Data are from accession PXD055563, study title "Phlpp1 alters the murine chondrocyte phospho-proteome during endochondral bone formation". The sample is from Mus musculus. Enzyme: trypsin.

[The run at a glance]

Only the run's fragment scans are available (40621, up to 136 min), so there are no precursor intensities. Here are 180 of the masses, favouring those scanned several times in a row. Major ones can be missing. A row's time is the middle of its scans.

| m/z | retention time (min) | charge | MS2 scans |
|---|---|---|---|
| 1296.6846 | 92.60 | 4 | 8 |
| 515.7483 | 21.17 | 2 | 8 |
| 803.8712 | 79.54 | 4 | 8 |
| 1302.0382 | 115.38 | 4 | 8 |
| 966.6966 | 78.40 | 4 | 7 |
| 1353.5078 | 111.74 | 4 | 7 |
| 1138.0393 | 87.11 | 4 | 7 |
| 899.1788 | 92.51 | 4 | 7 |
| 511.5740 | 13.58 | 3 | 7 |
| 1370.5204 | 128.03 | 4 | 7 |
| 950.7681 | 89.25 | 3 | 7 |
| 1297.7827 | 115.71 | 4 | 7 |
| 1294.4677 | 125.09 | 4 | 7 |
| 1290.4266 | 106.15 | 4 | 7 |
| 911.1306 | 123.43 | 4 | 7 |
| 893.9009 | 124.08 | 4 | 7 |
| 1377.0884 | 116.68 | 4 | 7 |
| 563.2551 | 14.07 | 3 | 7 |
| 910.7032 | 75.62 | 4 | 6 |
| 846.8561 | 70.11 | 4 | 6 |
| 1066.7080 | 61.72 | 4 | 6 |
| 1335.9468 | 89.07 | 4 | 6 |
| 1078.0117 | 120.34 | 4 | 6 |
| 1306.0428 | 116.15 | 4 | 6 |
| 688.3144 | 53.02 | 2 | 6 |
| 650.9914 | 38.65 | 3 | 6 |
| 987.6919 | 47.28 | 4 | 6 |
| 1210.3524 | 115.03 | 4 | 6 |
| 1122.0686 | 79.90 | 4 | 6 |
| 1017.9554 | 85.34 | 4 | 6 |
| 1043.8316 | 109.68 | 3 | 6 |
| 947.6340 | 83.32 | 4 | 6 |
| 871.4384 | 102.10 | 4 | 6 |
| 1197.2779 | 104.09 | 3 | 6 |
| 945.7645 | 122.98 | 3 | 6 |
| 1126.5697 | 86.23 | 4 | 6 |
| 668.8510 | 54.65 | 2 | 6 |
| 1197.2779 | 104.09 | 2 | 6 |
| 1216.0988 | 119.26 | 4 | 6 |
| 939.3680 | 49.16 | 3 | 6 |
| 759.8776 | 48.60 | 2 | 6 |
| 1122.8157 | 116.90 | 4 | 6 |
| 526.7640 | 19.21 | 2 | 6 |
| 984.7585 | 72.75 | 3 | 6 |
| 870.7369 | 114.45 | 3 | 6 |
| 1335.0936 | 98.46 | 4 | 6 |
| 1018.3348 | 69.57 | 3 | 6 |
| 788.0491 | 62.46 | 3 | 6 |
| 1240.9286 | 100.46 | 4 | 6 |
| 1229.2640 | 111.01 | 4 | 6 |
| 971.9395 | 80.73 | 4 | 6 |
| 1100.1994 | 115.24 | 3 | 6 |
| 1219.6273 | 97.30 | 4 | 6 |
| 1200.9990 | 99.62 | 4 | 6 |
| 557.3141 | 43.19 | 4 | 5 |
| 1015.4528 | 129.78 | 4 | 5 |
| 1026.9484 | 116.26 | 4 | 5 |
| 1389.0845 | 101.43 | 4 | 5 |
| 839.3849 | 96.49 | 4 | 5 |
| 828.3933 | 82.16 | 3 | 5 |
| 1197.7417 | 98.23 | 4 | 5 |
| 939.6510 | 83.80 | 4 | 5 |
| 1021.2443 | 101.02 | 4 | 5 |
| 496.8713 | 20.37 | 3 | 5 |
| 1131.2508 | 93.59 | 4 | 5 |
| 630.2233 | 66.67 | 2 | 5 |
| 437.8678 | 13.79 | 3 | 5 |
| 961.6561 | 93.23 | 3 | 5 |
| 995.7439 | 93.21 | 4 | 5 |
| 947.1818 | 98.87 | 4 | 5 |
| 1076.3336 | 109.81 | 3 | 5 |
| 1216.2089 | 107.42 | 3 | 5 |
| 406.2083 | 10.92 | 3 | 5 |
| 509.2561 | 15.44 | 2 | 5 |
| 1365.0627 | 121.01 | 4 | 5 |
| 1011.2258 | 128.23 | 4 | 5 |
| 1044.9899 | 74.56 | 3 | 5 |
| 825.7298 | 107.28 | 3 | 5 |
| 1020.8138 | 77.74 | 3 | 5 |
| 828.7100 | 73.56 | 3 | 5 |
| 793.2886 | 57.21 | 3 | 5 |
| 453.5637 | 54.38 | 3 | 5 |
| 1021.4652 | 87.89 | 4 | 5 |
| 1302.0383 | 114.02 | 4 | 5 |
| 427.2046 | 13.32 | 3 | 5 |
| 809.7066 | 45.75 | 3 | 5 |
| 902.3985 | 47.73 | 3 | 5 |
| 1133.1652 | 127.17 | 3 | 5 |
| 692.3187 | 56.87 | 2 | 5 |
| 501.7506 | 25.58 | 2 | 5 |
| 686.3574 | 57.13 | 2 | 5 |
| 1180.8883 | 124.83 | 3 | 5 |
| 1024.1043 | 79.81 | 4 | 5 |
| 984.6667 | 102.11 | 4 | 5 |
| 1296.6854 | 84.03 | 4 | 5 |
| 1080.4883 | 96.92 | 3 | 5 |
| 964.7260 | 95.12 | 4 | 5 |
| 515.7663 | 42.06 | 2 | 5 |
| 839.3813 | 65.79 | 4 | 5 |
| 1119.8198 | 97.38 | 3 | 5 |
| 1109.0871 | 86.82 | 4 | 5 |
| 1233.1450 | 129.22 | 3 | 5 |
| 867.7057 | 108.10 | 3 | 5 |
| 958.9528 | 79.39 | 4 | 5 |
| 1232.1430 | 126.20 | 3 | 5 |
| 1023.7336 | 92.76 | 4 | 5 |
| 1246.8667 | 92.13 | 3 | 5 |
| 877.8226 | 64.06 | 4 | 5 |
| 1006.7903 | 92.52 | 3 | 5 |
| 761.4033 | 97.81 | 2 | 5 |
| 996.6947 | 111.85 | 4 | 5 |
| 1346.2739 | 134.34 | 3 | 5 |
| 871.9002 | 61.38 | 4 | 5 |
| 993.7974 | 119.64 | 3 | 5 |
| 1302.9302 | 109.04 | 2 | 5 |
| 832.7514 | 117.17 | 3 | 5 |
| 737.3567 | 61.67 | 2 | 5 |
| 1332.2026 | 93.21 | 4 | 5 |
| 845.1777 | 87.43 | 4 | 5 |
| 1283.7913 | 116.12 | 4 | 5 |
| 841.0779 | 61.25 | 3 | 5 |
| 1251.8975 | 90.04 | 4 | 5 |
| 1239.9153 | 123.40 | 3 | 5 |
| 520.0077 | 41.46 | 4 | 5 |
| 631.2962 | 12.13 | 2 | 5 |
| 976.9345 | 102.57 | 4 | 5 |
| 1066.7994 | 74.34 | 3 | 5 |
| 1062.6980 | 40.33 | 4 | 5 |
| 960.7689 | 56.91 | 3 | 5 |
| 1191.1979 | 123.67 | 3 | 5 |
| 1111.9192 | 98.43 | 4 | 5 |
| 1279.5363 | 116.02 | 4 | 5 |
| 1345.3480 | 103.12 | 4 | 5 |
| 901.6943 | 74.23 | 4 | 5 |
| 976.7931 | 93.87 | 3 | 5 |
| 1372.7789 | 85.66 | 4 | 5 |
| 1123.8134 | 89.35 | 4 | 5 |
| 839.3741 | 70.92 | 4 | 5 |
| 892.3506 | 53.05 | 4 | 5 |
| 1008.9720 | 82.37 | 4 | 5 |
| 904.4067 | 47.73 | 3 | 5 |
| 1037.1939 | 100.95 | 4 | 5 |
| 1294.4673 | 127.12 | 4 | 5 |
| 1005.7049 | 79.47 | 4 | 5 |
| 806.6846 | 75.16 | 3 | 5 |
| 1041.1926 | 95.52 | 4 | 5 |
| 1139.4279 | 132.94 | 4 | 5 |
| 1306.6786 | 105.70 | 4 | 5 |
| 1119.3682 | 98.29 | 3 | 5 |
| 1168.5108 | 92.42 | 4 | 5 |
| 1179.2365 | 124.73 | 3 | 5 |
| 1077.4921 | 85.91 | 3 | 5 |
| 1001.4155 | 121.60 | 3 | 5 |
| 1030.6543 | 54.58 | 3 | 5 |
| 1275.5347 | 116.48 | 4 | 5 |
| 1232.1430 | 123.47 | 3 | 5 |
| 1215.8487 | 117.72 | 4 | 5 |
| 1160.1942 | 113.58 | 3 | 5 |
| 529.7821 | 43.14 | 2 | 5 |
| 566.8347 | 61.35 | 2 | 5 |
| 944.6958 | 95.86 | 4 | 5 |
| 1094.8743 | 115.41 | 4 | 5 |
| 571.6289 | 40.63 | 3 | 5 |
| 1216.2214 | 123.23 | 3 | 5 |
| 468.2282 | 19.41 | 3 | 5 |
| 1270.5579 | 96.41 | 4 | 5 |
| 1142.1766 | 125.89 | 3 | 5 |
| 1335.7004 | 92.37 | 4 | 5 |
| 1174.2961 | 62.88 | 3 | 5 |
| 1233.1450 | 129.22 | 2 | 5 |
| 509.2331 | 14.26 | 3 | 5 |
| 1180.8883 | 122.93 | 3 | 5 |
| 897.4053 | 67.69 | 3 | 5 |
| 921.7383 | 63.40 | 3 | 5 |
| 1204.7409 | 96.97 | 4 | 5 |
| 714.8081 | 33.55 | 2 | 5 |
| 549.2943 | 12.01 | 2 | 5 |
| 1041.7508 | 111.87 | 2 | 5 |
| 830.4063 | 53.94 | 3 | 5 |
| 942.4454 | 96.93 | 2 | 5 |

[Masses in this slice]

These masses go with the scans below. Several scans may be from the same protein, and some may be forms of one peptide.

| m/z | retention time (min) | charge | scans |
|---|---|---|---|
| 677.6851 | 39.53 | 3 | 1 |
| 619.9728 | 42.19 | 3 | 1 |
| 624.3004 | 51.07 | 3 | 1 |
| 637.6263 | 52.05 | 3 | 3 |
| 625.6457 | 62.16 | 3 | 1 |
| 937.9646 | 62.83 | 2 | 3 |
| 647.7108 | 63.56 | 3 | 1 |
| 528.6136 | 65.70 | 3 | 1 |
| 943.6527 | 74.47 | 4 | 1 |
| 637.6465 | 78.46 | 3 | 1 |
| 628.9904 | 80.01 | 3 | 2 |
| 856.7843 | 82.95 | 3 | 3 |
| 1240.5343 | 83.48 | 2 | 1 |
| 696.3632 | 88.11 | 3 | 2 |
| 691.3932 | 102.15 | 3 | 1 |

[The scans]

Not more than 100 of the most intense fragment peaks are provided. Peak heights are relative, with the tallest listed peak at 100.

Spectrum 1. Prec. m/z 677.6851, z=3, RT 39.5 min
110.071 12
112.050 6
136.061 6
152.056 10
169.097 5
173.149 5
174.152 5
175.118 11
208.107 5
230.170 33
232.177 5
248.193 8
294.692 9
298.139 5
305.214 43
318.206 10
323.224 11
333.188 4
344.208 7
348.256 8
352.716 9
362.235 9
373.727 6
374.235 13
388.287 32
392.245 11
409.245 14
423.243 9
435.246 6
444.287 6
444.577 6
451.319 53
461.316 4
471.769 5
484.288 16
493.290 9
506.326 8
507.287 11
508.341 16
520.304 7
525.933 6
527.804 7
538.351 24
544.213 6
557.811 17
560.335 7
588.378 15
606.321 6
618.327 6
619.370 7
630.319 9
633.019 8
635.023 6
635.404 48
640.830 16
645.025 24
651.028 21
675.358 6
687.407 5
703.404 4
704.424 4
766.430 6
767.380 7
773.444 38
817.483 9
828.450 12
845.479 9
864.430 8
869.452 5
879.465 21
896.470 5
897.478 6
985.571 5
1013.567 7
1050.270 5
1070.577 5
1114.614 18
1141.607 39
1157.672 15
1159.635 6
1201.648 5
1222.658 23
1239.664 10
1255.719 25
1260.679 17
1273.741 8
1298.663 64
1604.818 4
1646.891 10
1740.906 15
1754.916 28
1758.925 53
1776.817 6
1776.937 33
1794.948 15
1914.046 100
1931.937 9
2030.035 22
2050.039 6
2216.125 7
Likeliest peptide: [+304.2071]-RPESAPAESS[+79.9663]PSK[+304.2071]
P(correct): 75%
Alternative assignments: [+304.2071]-RPESAPAES[+79.9663]SPSK[+304.2071], 25%
Protein: Son of sevenless homolog 1 (Sos1, Q62245)
Annotated peaks for the leading candidate: y1 = 451.32; y2 = 538.35; y3 = 635.40; y3^2 = 318.21; b1 = 461.32; b3 = 687.41; b3^2 = 344.21; b5 = 845.48; b5^2 = 423.24; b6^2 = 471.77; b7 = 1013.57; b7^2 = 507.29; y4-98 = 704.42; y4-98^2 = 352.72; y9-98 = 1159.64; b5-17 = 828.45; b9-18^2 = 606.32; b10-98 = 1298.66; a5 = 817.48; a7 = 985.57; precursor-98^3 = 645.03; int. PAE = 298.14; cleaved tag = 305.21

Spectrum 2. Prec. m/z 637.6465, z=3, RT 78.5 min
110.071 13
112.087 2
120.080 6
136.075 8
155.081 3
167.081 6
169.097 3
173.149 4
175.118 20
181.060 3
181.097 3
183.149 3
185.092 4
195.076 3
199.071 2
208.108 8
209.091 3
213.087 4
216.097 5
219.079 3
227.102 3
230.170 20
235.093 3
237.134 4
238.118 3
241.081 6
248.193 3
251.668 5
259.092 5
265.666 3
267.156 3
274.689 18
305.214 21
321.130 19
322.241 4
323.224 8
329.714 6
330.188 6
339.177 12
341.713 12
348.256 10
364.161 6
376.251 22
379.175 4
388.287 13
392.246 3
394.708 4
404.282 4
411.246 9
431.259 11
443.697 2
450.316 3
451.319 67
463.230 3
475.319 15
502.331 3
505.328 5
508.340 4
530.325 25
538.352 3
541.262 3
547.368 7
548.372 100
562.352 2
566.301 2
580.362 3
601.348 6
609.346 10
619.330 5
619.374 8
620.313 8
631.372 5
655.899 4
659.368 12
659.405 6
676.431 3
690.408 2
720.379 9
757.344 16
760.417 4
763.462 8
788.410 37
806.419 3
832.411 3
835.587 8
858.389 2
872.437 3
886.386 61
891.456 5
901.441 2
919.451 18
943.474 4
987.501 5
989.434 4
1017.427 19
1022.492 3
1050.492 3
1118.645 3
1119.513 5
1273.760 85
Likeliest peptide: [+304.2071]-GS[+79.9663]VEEMMSQPK[+304.2071]
P(correct): 99%
Protein: Testis-expressed protein 2 (Tex2, Q6ZPJ0)
Annotated peaks: y1 = 451.32; y2 = 548.37; y2^2 = 274.69; y3 = 676.43; y4 = 763.46; b4 = 757.34; b5 = 886.39; b6 = 1017.43; y3-17 = 659.41; b2-98 = 431.26; b3-98 = 530.33; b4-98 = 659.37; b5-98 = 788.41; b6-98 = 919.45; b7-98 = 1050.49; a5 = 858.39; a6 = 989.43; int. SQ = 216.10; int. MS = 219.08; int. EE-18 = 241.08; int. EE = 259.09; cleaved tag = 305.21

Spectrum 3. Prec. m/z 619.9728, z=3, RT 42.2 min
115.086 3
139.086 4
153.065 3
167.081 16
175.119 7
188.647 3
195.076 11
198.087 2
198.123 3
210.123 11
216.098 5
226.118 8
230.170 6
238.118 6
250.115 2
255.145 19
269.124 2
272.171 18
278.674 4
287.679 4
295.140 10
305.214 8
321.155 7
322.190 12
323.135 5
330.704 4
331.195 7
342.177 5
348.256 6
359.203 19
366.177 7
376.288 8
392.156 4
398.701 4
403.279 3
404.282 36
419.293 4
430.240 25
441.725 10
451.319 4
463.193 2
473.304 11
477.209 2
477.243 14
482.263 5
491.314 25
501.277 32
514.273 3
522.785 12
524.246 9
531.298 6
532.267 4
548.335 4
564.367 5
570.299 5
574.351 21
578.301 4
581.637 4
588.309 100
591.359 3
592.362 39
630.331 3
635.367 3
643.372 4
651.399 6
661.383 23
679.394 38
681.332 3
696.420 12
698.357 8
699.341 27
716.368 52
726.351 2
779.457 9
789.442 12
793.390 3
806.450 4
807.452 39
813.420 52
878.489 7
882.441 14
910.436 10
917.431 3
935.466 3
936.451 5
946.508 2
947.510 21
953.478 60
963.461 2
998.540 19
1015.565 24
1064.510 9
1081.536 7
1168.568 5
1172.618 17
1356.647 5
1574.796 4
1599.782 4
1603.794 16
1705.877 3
Likeliest peptide: [+304.2071]-VSTSQAS[+79.9663]PQSAASPR
P(correct): 99%
Protein: RB1-inducible coiled-coil protein 1 (Rb1cc1, Q9ESK9)
Annotated peaks: y1 = 175.12; y2 = 272.17; y3 = 359.20; y4 = 430.24; y5 = 501.28; y6 = 588.31; y7 = 716.37; y8 = 813.42; b1 = 404.28; b2 = 491.31; b3 = 592.36; b4 = 679.39; b5 = 807.45; b6 = 878.49; y2-17 = 255.15; y3-17 = 342.18; y6-18 = 570.30; y7-18 = 698.36; y7-17 = 699.34; y8-17^2 = 398.70; y9-98 = 882.44; y9-98^2 = 441.73; y10-98 = 953.48; y10-98^2 = 477.24; y11-98 = 1081.54; y12-98 = 1168.57; y14-98 = 1356.65; b2-18 = 473.30; b3-18 = 574.35; b4-18 = 661.38; b5-18 = 789.44; b7-98 = 947.51; b9-98 = 1172.62; a1 = 376.29; a3 = 564.37; a4 = 651.40; a5 = 779.46; int. SQ-18 = 198.09; int. PQ-28 = 198.12; int. SQ = 216.10; int. PQ = 226.12; cleaved tag = 305.21

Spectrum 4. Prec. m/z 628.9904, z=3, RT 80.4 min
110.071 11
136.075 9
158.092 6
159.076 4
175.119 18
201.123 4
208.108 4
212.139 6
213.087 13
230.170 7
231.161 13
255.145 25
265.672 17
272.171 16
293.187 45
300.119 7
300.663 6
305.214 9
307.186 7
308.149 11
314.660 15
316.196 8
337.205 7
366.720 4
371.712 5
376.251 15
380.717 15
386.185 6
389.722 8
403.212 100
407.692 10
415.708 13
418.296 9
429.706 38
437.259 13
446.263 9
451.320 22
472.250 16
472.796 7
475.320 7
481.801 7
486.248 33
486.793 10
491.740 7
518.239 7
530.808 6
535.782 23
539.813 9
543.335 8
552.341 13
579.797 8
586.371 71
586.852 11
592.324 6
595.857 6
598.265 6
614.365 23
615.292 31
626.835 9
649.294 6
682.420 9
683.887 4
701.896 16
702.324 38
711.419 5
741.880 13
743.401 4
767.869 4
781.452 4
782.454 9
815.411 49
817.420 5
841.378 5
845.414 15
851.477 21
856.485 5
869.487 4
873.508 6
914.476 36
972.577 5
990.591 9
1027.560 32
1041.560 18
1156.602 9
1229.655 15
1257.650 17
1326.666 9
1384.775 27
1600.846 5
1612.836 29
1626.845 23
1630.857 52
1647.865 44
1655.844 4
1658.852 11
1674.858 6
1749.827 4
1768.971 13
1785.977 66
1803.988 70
Likeliest peptide: [+304.2071]-RS[+79.9663]TELVLSPDMPR
P(correct): 99%
Protein: RB1-inducible coiled-coil protein 1 (Rb1cc1, Q9ESK9)
Annotated peaks: y1 = 175.12; y2 = 272.17; y3 = 403.21; y4 = 518.24; y5 = 615.29; y5^2 = 308.15; y6 = 702.32; y7 = 815.41; y8 = 914.48; y9 = 1027.56; y10 = 1156.60; y11 = 1257.65; b1^2 = 231.16; b2^2 = 314.66; b4^2 = 429.71; b5^2 = 486.25; b6^2 = 535.78; b7^2 = 592.32; b10^2 = 741.88; y1-17 = 158.09; y2-17 = 255.15; y3-17 = 386.19; y5-17 = 598.27; y12-98 = 1326.67; b2-98^2 = 265.67; b3-98^2 = 316.20; b4-17 = 841.38; b4-98^2 = 380.72; b5-98 = 873.51; b5-98^2 = 437.26; b6-98 = 972.58; b6-98^2 = 486.79; b7-98^2 = 543.34; b8-98^2 = 586.85; b8-18^2 = 626.84; b10-98 = 1384.78; int. LS = 201.12; int. PD = 213.09; int. SPD = 300.12; cleaved tag = 305.21

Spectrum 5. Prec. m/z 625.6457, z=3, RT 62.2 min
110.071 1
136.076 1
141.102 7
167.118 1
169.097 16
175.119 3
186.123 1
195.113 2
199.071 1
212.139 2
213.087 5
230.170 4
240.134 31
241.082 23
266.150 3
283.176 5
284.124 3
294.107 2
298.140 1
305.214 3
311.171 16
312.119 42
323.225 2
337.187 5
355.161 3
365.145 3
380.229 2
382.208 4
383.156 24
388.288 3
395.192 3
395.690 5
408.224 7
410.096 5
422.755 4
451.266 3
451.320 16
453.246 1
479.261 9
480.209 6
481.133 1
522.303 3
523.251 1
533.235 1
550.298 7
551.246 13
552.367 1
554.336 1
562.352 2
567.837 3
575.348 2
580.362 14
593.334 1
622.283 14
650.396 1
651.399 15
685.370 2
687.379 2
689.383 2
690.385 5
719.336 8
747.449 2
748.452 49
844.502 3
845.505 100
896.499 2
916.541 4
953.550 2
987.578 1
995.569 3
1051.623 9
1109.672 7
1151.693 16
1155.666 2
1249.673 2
Likeliest peptide: [+42.0106]-S[+79.9663]EAAPAAPAAAPPAEK[+304.2071]
P(correct): 99%
Protein: Histone H1.2 (H1-2, P15864)
Annotated peaks: y1 = 451.32; y2 = 580.36; y3 = 651.40; y4 = 748.45; y5 = 845.51; y6 = 916.54; y7 = 987.58; y9 = 1155.67; b3 = 410.10; b4 = 481.13; y2-18 = 562.35; y12-17^2 = 689.38; b2-98 = 241.08; b3-98 = 312.12; b4-98 = 383.16; b5-98 = 480.21; b6-98 = 551.25; b7-98 = 622.28; b8-98 = 719.34; int. AP-28 = 141.10; int. PP-28 = 167.12; int. AP = 169.10; int. PP = 195.11; int. AAP = 240.13; int. APP = 266.15; int. PAE = 298.14; int. AAPA = 311.17; int. PAAP = 337.19; int. PPAE = 395.19; int. PAAPA = 408.22; int. PAAPAA = 479.26; cleaved tag = 305.21

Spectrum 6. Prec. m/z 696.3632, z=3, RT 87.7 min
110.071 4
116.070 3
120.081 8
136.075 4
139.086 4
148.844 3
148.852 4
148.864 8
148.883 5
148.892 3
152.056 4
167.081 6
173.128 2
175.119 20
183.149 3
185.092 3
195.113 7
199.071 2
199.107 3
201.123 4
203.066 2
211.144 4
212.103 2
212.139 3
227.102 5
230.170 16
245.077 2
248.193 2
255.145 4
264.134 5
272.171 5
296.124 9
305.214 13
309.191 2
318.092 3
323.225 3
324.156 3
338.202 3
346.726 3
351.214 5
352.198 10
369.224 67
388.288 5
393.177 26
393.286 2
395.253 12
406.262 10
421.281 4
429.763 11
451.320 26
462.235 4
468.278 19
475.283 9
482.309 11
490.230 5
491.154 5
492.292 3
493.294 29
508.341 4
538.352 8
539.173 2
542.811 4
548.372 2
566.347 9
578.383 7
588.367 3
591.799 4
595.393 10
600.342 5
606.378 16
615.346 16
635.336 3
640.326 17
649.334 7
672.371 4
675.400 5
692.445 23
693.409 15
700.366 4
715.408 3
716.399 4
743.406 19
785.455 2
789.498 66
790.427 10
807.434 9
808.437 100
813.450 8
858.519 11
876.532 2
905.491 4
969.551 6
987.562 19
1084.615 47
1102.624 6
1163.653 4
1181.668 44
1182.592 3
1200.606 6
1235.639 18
Likeliest peptide: [+304.2071]-TSISDPPES[+79.9663]PPLLPPR
P(correct): 99%
Protein: Son of sevenless homolog 1 (Sos1, Q62245)
Annotated peaks: y1 = 175.12; y2 = 272.17; y3 = 369.22; y4 = 482.31; y5 = 595.39; y6 = 692.45; y6^2 = 346.73; y7 = 789.50; y7^2 = 395.25; y10 = 1182.59; y10^2 = 591.80; y11^2 = 640.33; b1 = 406.26; b2 = 493.29; b3 = 606.38; b4 = 693.41; b5 = 808.44; b6 = 905.49; y2-17 = 255.15; y3-18 = 351.21; y3-17 = 352.20; y8-98 = 858.52; y8-98^2 = 429.76; y9-98 = 987.56; y10-98 = 1084.62; y10-98^2 = 542.81; y11-98 = 1181.67; b2-18 = 475.28; b3-18 = 588.37; b4-18 = 675.40; b5-18 = 790.43; b9-98 = 1200.61; a3 = 578.38; int. SI-28 = 173.13; int. PL-28 = 183.15; int. PP = 195.11; int. PE-28 = 199.11; int. SI = 201.12; int. SD = 203.07; int. PL = 211.14; int. PE = 227.10; int. PPE = 324.16; int. PPLL = 421.28; int. PPES[+79.9663] = 491.15; cleaved tag = 305.21

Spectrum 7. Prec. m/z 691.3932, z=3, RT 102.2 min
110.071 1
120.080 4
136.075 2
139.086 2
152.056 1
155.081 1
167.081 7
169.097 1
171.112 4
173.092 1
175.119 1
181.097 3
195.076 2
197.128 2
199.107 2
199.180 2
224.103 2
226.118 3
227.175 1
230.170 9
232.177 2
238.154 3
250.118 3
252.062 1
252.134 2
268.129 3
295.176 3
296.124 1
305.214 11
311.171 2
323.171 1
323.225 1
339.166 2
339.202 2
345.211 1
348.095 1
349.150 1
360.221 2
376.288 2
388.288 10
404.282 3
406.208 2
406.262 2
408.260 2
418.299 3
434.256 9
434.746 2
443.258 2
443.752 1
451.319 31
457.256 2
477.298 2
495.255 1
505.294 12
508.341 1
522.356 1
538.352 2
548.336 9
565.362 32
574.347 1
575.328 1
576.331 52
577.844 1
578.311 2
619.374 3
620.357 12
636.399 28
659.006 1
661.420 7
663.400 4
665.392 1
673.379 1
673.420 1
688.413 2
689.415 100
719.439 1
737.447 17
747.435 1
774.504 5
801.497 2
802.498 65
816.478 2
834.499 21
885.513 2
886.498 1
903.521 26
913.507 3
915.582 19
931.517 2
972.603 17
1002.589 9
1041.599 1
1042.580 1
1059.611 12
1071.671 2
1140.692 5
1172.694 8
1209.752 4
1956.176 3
Likeliest peptide: [+304.2071]-EAALILGVS[+79.9663]PTANK[+304.2071]
P(correct): 99%
Protein: Mitochondrial import inner membrane translocase subunit TIM14 (Dnajc19, Q9CQV7)
Annotated peaks: y1 = 451.32; y2 = 565.36; y3 = 636.40; y4 = 737.45; y5 = 834.50; b1 = 434.26; b2 = 505.29; b3 = 576.33; b4 = 689.42; b5 = 802.50; b6 = 915.58; b7 = 972.60; b8 = 1071.67; y3-17 = 619.37; y4-18 = 719.44; y4-18^2 = 360.22; y6-98 = 903.52; y7-98 = 1002.59; y8-98 = 1059.61; y9-98 = 1172.69; b9-98 = 1140.69; a1 = 406.26; a2 = 477.30; a3 = 548.34; a4 = 661.42; a5 = 774.50; int. TA-18 = 155.08; int. LG = 171.11; int. TA = 173.09; int. PT-18 = 181.10; int. PT = 199.11; int. LI-28 = 199.18; int. LI = 227.18; cleaved tag = 305.21

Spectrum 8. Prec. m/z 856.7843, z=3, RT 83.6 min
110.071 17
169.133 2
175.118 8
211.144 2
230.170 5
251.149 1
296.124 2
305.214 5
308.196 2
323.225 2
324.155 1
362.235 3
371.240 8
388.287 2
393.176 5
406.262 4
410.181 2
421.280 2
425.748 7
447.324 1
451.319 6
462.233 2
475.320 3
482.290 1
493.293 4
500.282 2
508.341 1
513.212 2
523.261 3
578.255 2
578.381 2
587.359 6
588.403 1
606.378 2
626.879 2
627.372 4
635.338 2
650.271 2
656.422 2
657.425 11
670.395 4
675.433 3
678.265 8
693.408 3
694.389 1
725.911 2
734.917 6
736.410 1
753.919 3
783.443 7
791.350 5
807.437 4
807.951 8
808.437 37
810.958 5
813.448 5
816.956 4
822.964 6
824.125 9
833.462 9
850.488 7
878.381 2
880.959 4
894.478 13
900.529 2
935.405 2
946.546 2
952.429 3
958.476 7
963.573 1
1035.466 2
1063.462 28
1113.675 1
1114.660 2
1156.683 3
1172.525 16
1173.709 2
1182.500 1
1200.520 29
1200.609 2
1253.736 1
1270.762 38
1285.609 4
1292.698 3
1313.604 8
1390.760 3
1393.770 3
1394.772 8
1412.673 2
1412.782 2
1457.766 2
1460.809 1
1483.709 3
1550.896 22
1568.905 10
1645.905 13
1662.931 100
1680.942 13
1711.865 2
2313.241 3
Relative to scan 6, the neutral mass is about 481.26 Da heavier. The peaks in common include scan 6's b1, b2, b3, b4, b5 and y1. Moved by the same mass, divided by the ion's charge: that scan's y3 to 850.49 (y7 here), y4 to 963.57 (y8 here), y6 to 1173.71 (y10 here), y6^2 to 587.36 (y10^2 here), y7 to 1270.76 (y11 here).
Likeliest peptide: [+304.2071]-TSISDPPES[+79.9663]PPLLPPREPVR
P(correct): 99%
Protein: Son of sevenless homolog 1 (Sos1, Q62245)
Annotated peaks: y1 = 175.12; y3 = 371.24; y4 = 500.28; y7 = 850.49; y7^2 = 425.75; y8 = 963.57; y8^2 = 482.29; y10 = 1173.71; y10^2 = 587.36; y11 = 1270.76; y15^2 = 880.96; b1 = 406.26; b2 = 493.29; b3 = 606.38; b4 = 693.41; b5 = 808.44; y6-17 = 736.41; y7-17 = 833.46; y8-17 = 946.55; y10-17 = 1156.68; y11-17 = 1253.74; y11-18^2 = 626.88; y11-17^2 = 627.37; y12-98^2 = 670.40; y13-98^2 = 734.92; y14-98^2 = 783.44; y15-98 = 1662.93; b9-98 = 1200.61; a3 = 578.38; precursor-98^3 = 824.13; int. PL = 211.14; int. PPL = 308.20; int. PPE = 324.16; int. PPLL = 421.28; cleaved tag = 305.21

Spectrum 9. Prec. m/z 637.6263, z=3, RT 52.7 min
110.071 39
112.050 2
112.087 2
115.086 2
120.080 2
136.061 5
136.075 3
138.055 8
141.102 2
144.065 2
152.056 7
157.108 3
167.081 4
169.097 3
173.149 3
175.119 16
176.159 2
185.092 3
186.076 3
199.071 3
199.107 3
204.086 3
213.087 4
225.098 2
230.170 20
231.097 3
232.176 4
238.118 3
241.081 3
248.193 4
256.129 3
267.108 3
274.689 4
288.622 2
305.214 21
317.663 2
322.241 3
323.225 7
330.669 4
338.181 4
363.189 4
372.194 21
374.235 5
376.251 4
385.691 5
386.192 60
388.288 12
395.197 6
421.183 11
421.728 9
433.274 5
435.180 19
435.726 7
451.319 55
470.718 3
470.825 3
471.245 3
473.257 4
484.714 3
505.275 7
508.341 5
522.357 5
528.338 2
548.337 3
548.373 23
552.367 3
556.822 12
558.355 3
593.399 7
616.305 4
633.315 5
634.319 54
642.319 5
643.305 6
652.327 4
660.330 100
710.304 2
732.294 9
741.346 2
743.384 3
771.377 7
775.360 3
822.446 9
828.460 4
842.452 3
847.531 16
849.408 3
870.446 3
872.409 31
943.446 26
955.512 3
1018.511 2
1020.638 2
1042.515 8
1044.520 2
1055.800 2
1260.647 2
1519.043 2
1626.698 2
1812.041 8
Likeliest peptide: [+304.2071]-S[+79.9663]MEHVAPDPTGTER
P(correct): 99%
Protein: RB1-inducible coiled-coil protein 1 (Rb1cc1, Q9ESK9)
Annotated peaks: y1 = 175.12; y6 = 660.33; y6^2 = 330.67; y7 = 775.36; y8 = 872.41; y9 = 943.45; y10 = 1042.52; b3 = 732.29; b4^2 = 435.18; b5^2 = 484.71; y1-18 = 157.11; y6-18 = 642.32; y6-17 = 643.31; b2-98 = 505.28; b3-98 = 634.32; b4-98 = 771.38; b4-98^2 = 386.19; b5-98 = 870.45; b5-98^2 = 435.73; b6-98^2 = 471.25; int. AP-28 = 141.10; int. AP = 169.10; int. PD-28 = 185.09; int. PT = 199.11; int. PD = 213.09; int. TE = 231.10; int. PTG-18 = 238.12; int. PTG = 256.13; int. EH = 267.11; imm(H) = 110.07; imm(R-17) = 112.09; cleaved tag = 305.21

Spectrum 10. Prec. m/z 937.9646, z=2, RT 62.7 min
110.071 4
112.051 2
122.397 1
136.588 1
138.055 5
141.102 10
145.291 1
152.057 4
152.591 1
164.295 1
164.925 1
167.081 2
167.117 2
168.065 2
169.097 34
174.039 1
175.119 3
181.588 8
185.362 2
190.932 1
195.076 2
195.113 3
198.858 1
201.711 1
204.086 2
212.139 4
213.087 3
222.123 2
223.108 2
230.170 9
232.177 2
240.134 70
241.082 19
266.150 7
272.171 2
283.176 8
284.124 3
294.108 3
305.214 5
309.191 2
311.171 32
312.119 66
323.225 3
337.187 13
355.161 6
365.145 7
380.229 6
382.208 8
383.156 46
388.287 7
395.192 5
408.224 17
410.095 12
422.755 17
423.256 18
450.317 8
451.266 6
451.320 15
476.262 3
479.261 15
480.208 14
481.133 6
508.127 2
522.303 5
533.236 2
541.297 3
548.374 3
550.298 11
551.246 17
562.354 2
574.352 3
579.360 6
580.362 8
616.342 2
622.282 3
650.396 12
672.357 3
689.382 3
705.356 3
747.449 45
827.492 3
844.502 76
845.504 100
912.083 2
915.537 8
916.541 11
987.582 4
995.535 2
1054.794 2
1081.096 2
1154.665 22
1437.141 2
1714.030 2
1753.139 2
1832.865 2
Same neutral mass as scan 5, at another charge. The peaks in common include that scan's b3, b4, y1, y2, y5, y6 and y7.
Likeliest peptide: [+42.0106]-S[+79.9663]EAAPAAPAAAPPAEK[+304.2071]
P(correct): 99%
Protein: Histone H1.2 (H1-2, P15864)
Annotated peaks: y1 = 451.32; y2 = 580.36; y5 = 845.50; y6 = 916.54; y7 = 987.58; b3 = 410.10; b4 = 481.13; y2-18 = 562.35; y5-18 = 827.49; y12-17^2 = 689.38; b2-98 = 241.08; b3-98 = 312.12; b4-98 = 383.16; b5-98 = 480.21; b6-98 = 551.25; b7-98 = 622.28; int. AAP = 240.13; int. APP = 266.15; int. AAPA = 311.17; int. PAAP = 337.19; int. PPAE = 395.19; int. PAAPA = 408.22; int. PAAPAA = 479.26; cleaved tag = 305.21

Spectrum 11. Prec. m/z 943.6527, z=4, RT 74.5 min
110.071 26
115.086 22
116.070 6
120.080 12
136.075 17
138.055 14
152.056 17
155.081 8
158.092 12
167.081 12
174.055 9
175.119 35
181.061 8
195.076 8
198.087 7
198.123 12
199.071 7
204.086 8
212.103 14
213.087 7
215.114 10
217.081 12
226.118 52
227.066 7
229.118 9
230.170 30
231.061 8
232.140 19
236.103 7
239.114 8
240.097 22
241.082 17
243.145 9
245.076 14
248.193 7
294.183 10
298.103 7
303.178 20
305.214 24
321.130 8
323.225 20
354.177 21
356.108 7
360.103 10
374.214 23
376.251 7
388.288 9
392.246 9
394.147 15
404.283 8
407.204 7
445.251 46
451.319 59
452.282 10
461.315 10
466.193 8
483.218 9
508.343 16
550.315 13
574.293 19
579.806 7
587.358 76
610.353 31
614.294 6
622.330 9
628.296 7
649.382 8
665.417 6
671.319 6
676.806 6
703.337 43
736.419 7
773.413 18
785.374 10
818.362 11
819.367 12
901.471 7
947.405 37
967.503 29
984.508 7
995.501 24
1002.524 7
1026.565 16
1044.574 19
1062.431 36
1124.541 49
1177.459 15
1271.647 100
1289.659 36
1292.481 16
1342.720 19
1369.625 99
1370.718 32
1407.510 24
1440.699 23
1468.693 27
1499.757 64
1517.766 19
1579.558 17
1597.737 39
Likeliest peptide: [+304.2071]-RGS[+79.9663]PGGVEMNVELPQQEGDDDDDEDEEAAAGR
P(correct): 99%
Protein: BLOC-1-related complex subunit 6 (Borcs6, Q9D6W8)
Annotated peaks: y1 = 175.12; y2 = 232.14; y3 = 303.18; y4 = 374.21; y5 = 445.25; y6 = 574.29; y7 = 703.34; y8 = 818.36; y9 = 947.41; y10 = 1062.43; y11 = 1177.46; y12 = 1292.48; y13 = 1407.51; y15 = 1579.56; b1 = 461.32; b7 = 995.50; b8 = 1124.54; b9^2 = 628.30; b10 = 1369.63; b11 = 1468.69; b12 = 1597.74; y1-17 = 158.09; y2-17 = 215.11; b3-98 = 587.36; b3-98^2 = 294.18; b8-98 = 1026.57; b10-98 = 1271.65; b10-17^2 = 676.81; b11-98 = 1370.72; b12-98 = 1499.76; a7 = 967.50; a11 = 1440.70; int. PG = 155.08; int. PQ-28 = 198.12; int. PGG = 212.10; int. DE-28 = 217.08; int. PQ = 226.12; int. DE-18 = 227.07; int. VE = 229.12; int. DD = 231.06; int. DE = 245.08; int. PQQ = 354.18; int. DDE = 360.10; int. PQQE = 483.22; cleaved tag = 305.21

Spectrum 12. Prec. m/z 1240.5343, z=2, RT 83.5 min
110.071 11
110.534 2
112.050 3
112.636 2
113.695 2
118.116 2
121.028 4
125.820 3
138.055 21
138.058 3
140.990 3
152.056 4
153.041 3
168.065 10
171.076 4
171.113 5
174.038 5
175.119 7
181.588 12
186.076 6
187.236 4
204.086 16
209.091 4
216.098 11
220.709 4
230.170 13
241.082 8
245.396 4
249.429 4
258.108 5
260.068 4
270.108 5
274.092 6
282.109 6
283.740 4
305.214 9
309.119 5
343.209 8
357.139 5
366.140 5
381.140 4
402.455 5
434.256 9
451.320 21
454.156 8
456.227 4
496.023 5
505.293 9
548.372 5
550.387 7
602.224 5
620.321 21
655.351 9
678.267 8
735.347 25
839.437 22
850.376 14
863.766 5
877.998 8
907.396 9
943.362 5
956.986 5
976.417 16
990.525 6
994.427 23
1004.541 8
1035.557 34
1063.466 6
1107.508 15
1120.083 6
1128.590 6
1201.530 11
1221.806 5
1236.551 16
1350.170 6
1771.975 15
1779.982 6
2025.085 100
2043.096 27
Likeliest peptide: not identified

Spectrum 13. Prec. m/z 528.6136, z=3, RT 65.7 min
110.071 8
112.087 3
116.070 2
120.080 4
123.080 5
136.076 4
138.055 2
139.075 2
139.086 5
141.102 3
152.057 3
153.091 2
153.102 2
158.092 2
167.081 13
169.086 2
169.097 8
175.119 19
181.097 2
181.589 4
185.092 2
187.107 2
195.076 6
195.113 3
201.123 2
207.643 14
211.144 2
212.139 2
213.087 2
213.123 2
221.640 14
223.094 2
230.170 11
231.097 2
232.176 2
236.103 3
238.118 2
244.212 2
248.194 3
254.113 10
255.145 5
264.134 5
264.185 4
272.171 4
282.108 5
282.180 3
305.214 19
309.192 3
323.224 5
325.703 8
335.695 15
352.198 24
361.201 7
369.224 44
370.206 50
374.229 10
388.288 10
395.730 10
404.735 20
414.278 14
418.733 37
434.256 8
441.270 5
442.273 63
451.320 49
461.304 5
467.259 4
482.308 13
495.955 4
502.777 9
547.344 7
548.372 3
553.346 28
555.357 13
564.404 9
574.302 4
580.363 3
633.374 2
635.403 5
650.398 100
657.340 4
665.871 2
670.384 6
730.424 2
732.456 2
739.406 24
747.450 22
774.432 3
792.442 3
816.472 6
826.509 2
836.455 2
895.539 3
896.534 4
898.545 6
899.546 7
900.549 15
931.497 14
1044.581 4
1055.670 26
Likeliest peptide: [+304.2071]-HLDS[+79.9663]PPAIPPR
P(correct): 99%
Protein: Son of sevenless homolog 1 (Sos1, Q62245)
Annotated peaks: y1 = 175.12; y2 = 272.17; y3 = 369.22; y4 = 482.31; y5 = 553.35; y6 = 650.40; y6^2 = 325.70; y7 = 747.45; y7^2 = 374.23; b1 = 442.27; b1^2 = 221.64; b2 = 555.36; b3 = 670.38; b3^2 = 335.70; y1-17 = 158.09; y2-17 = 255.15; y3-17 = 352.20; y6-17 = 633.37; y7-17 = 730.42; y8-98 = 816.47; y9-98 = 931.50; y10-98 = 1044.58; b4-98 = 739.41; b4-98^2 = 370.21; b5-98 = 836.46; b5-98^2 = 418.73; b6-98^2 = 467.26; b7-98^2 = 502.78; a1 = 414.28; precursor-98^3 = 495.96; int. PA-28 = 141.10; int. PA = 169.10; int. PP = 195.11; int. IP = 211.14; int. PAI = 282.18; imm(H) = 110.07; imm(R-17) = 112.09; cleaved tag = 305.21

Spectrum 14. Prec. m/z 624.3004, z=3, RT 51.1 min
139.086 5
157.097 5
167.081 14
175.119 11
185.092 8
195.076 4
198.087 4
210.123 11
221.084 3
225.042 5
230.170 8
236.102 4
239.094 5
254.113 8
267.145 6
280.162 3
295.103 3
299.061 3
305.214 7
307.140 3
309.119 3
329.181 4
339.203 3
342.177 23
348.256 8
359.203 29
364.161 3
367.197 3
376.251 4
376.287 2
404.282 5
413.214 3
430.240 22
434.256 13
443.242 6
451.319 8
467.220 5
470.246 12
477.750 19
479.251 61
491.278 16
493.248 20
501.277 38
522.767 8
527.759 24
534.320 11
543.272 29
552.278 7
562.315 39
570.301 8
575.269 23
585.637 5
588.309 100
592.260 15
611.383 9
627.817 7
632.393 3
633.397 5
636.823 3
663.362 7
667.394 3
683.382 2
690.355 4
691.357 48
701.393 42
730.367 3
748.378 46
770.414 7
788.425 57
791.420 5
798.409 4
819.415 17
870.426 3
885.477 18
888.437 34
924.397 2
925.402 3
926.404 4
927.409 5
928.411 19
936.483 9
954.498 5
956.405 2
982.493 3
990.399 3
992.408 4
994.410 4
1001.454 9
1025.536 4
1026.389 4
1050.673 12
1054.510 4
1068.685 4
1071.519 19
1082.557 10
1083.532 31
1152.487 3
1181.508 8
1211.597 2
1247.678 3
Likeliest peptide: [+304.2071]-EGAEGAS[+79.9663]PSLSAAPSR
P(correct): 99%
Protein: ATPase family gene 2 protein homolog A (Afg2a, Q3UMC0)
Annotated peaks: y1 = 175.12; y3 = 359.20; y4 = 430.24; y5 = 501.28; y6 = 588.31; y7 = 701.39; y8 = 788.43; y9 = 885.48; y9^2 = 443.24; b1 = 434.26; b2 = 491.28; b3 = 562.32; b4 = 691.36; b5 = 748.38; b6 = 819.42; y3-17 = 342.18; y4-17 = 413.21; y6-18 = 570.30; y7-18 = 683.38; y8-18 = 770.41; y10-98 = 954.50; y10-98^2 = 477.75; y11-98 = 1025.54; y12-98 = 1082.56; y13-98 = 1211.60; b5-18 = 730.37; b7-98 = 888.44; b9-18 = 1152.49; a3 = 534.32; a4 = 663.36; a6 = 791.42; int. PS-28 = 157.10; int. PS-18 = 167.08; int. PS = 185.09; cleaved tag = 305.21

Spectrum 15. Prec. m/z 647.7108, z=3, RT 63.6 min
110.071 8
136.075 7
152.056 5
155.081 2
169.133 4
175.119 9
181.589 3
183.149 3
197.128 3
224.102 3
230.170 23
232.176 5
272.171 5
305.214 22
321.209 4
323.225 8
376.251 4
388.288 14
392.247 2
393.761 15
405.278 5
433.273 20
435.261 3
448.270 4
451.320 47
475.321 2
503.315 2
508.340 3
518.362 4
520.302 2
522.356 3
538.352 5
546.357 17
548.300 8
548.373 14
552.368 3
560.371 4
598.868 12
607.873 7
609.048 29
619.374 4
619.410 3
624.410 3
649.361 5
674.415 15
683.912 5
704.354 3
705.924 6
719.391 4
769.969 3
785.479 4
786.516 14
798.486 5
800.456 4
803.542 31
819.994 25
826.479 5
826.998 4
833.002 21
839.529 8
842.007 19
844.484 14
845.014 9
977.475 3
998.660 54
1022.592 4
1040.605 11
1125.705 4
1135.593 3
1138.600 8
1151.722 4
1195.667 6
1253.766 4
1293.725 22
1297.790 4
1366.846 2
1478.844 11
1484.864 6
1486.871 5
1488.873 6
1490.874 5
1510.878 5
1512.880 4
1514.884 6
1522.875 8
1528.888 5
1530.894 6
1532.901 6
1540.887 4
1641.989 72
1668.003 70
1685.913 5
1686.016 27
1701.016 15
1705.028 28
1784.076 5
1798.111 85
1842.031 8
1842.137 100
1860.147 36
Likeliest peptide: [+304.2071]-QIQTS[+79.9663]PVPVRK[+304.2071]
P(correct): 75%
Alternative assignments: [+304.2071]-QIQT[+79.9663]SPVPVRK[+304.2071], 25%
Protein: Serine/threonine-protein kinase LATS2 (Lats2, Q7TSJ6)
Annotated peaks for the leading candidate: y1 = 451.32; y4 = 803.54; b1 = 433.27; b2 = 546.36; b3 = 674.42; y4-17 = 786.52; y4-17^2 = 393.76; y9-98 = 1297.79; b5-98 = 844.48; b7-98 = 1040.61; a1 = 405.28; a2 = 518.36; cleaved tag = 305.21

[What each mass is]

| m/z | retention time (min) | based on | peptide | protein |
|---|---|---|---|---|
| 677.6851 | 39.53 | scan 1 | [+304.2071]-RPESAPAESS[+79.9663]PSK[+304.2071] (site uncertain) | Sos1 |
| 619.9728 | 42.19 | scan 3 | [+304.2071]-VSTSQAS[+79.9663]PQSAASPR | Rb1cc1 |
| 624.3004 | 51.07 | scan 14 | [+304.2071]-EGAEGAS[+79.9663]PSLSAAPSR | Afg2a |
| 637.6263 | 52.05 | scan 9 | [+304.2071]-S[+79.9663]MEHVAPDPTGTER | Rb1cc1 |
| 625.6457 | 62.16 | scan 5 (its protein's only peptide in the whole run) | [+42.0106]-S[+79.9663]EAAPAAPAAAPPAEK[+304.2071] | H1-2 (rests on one peptide) |
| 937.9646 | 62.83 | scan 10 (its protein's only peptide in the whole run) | [+42.0106]-S[+79.9663]EAAPAAPAAAPPAEK[+304.2071] | H1-2 (rests on one peptide) |
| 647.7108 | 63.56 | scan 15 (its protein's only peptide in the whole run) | [+304.2071]-QIQTS[+79.9663]PVPVRK[+304.2071] (site uncertain) | Lats2 (rests on one peptide) |
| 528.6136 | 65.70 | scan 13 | [+304.2071]-HLDS[+79.9663]PPAIPPR | Sos1 |
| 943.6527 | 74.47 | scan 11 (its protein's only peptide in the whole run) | [+304.2071]-RGS[+79.9663]PGGVEMNVELPQQEGDDDDDEDEEAAAGR | Borcs6 (rests on one peptide) |
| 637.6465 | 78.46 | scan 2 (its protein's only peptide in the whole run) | [+304.2071]-GS[+79.9663]VEEMMSQPK[+304.2071] | Tex2 (rests on one peptide) |
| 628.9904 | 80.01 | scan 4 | [+304.2071]-RS[+79.9663]TELVLSPDMPR | Rb1cc1 |
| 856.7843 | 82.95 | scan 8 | [+304.2071]-TSISDPPES[+79.9663]PPLLPPREPVR | Sos1 |
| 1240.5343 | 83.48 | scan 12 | unassigned | - |
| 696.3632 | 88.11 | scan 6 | [+304.2071]-TSISDPPES[+79.9663]PPLLPPR | Sos1 |
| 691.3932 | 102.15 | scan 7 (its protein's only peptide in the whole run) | [+304.2071]-EAALILGVS[+79.9663]PTANK[+304.2071] | Dnajc19 (rests on one peptide) |

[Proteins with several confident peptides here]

- Scans 1, 6, 8 and 13: 4 peptides of Son of sevenless homolog 1 (Sos1, Q62245). These scans cover residues 1144-1156, 1161-1171 and 1188-1207 of its 1319 residues.
- Scans 3, 4 and 9: 3 peptides of RB1-inducible coiled-coil protein 1 (Rb1cc1, Q9ESK9). These scans cover residues 236-248, 261-274 and 640-654 of its 1588 residues.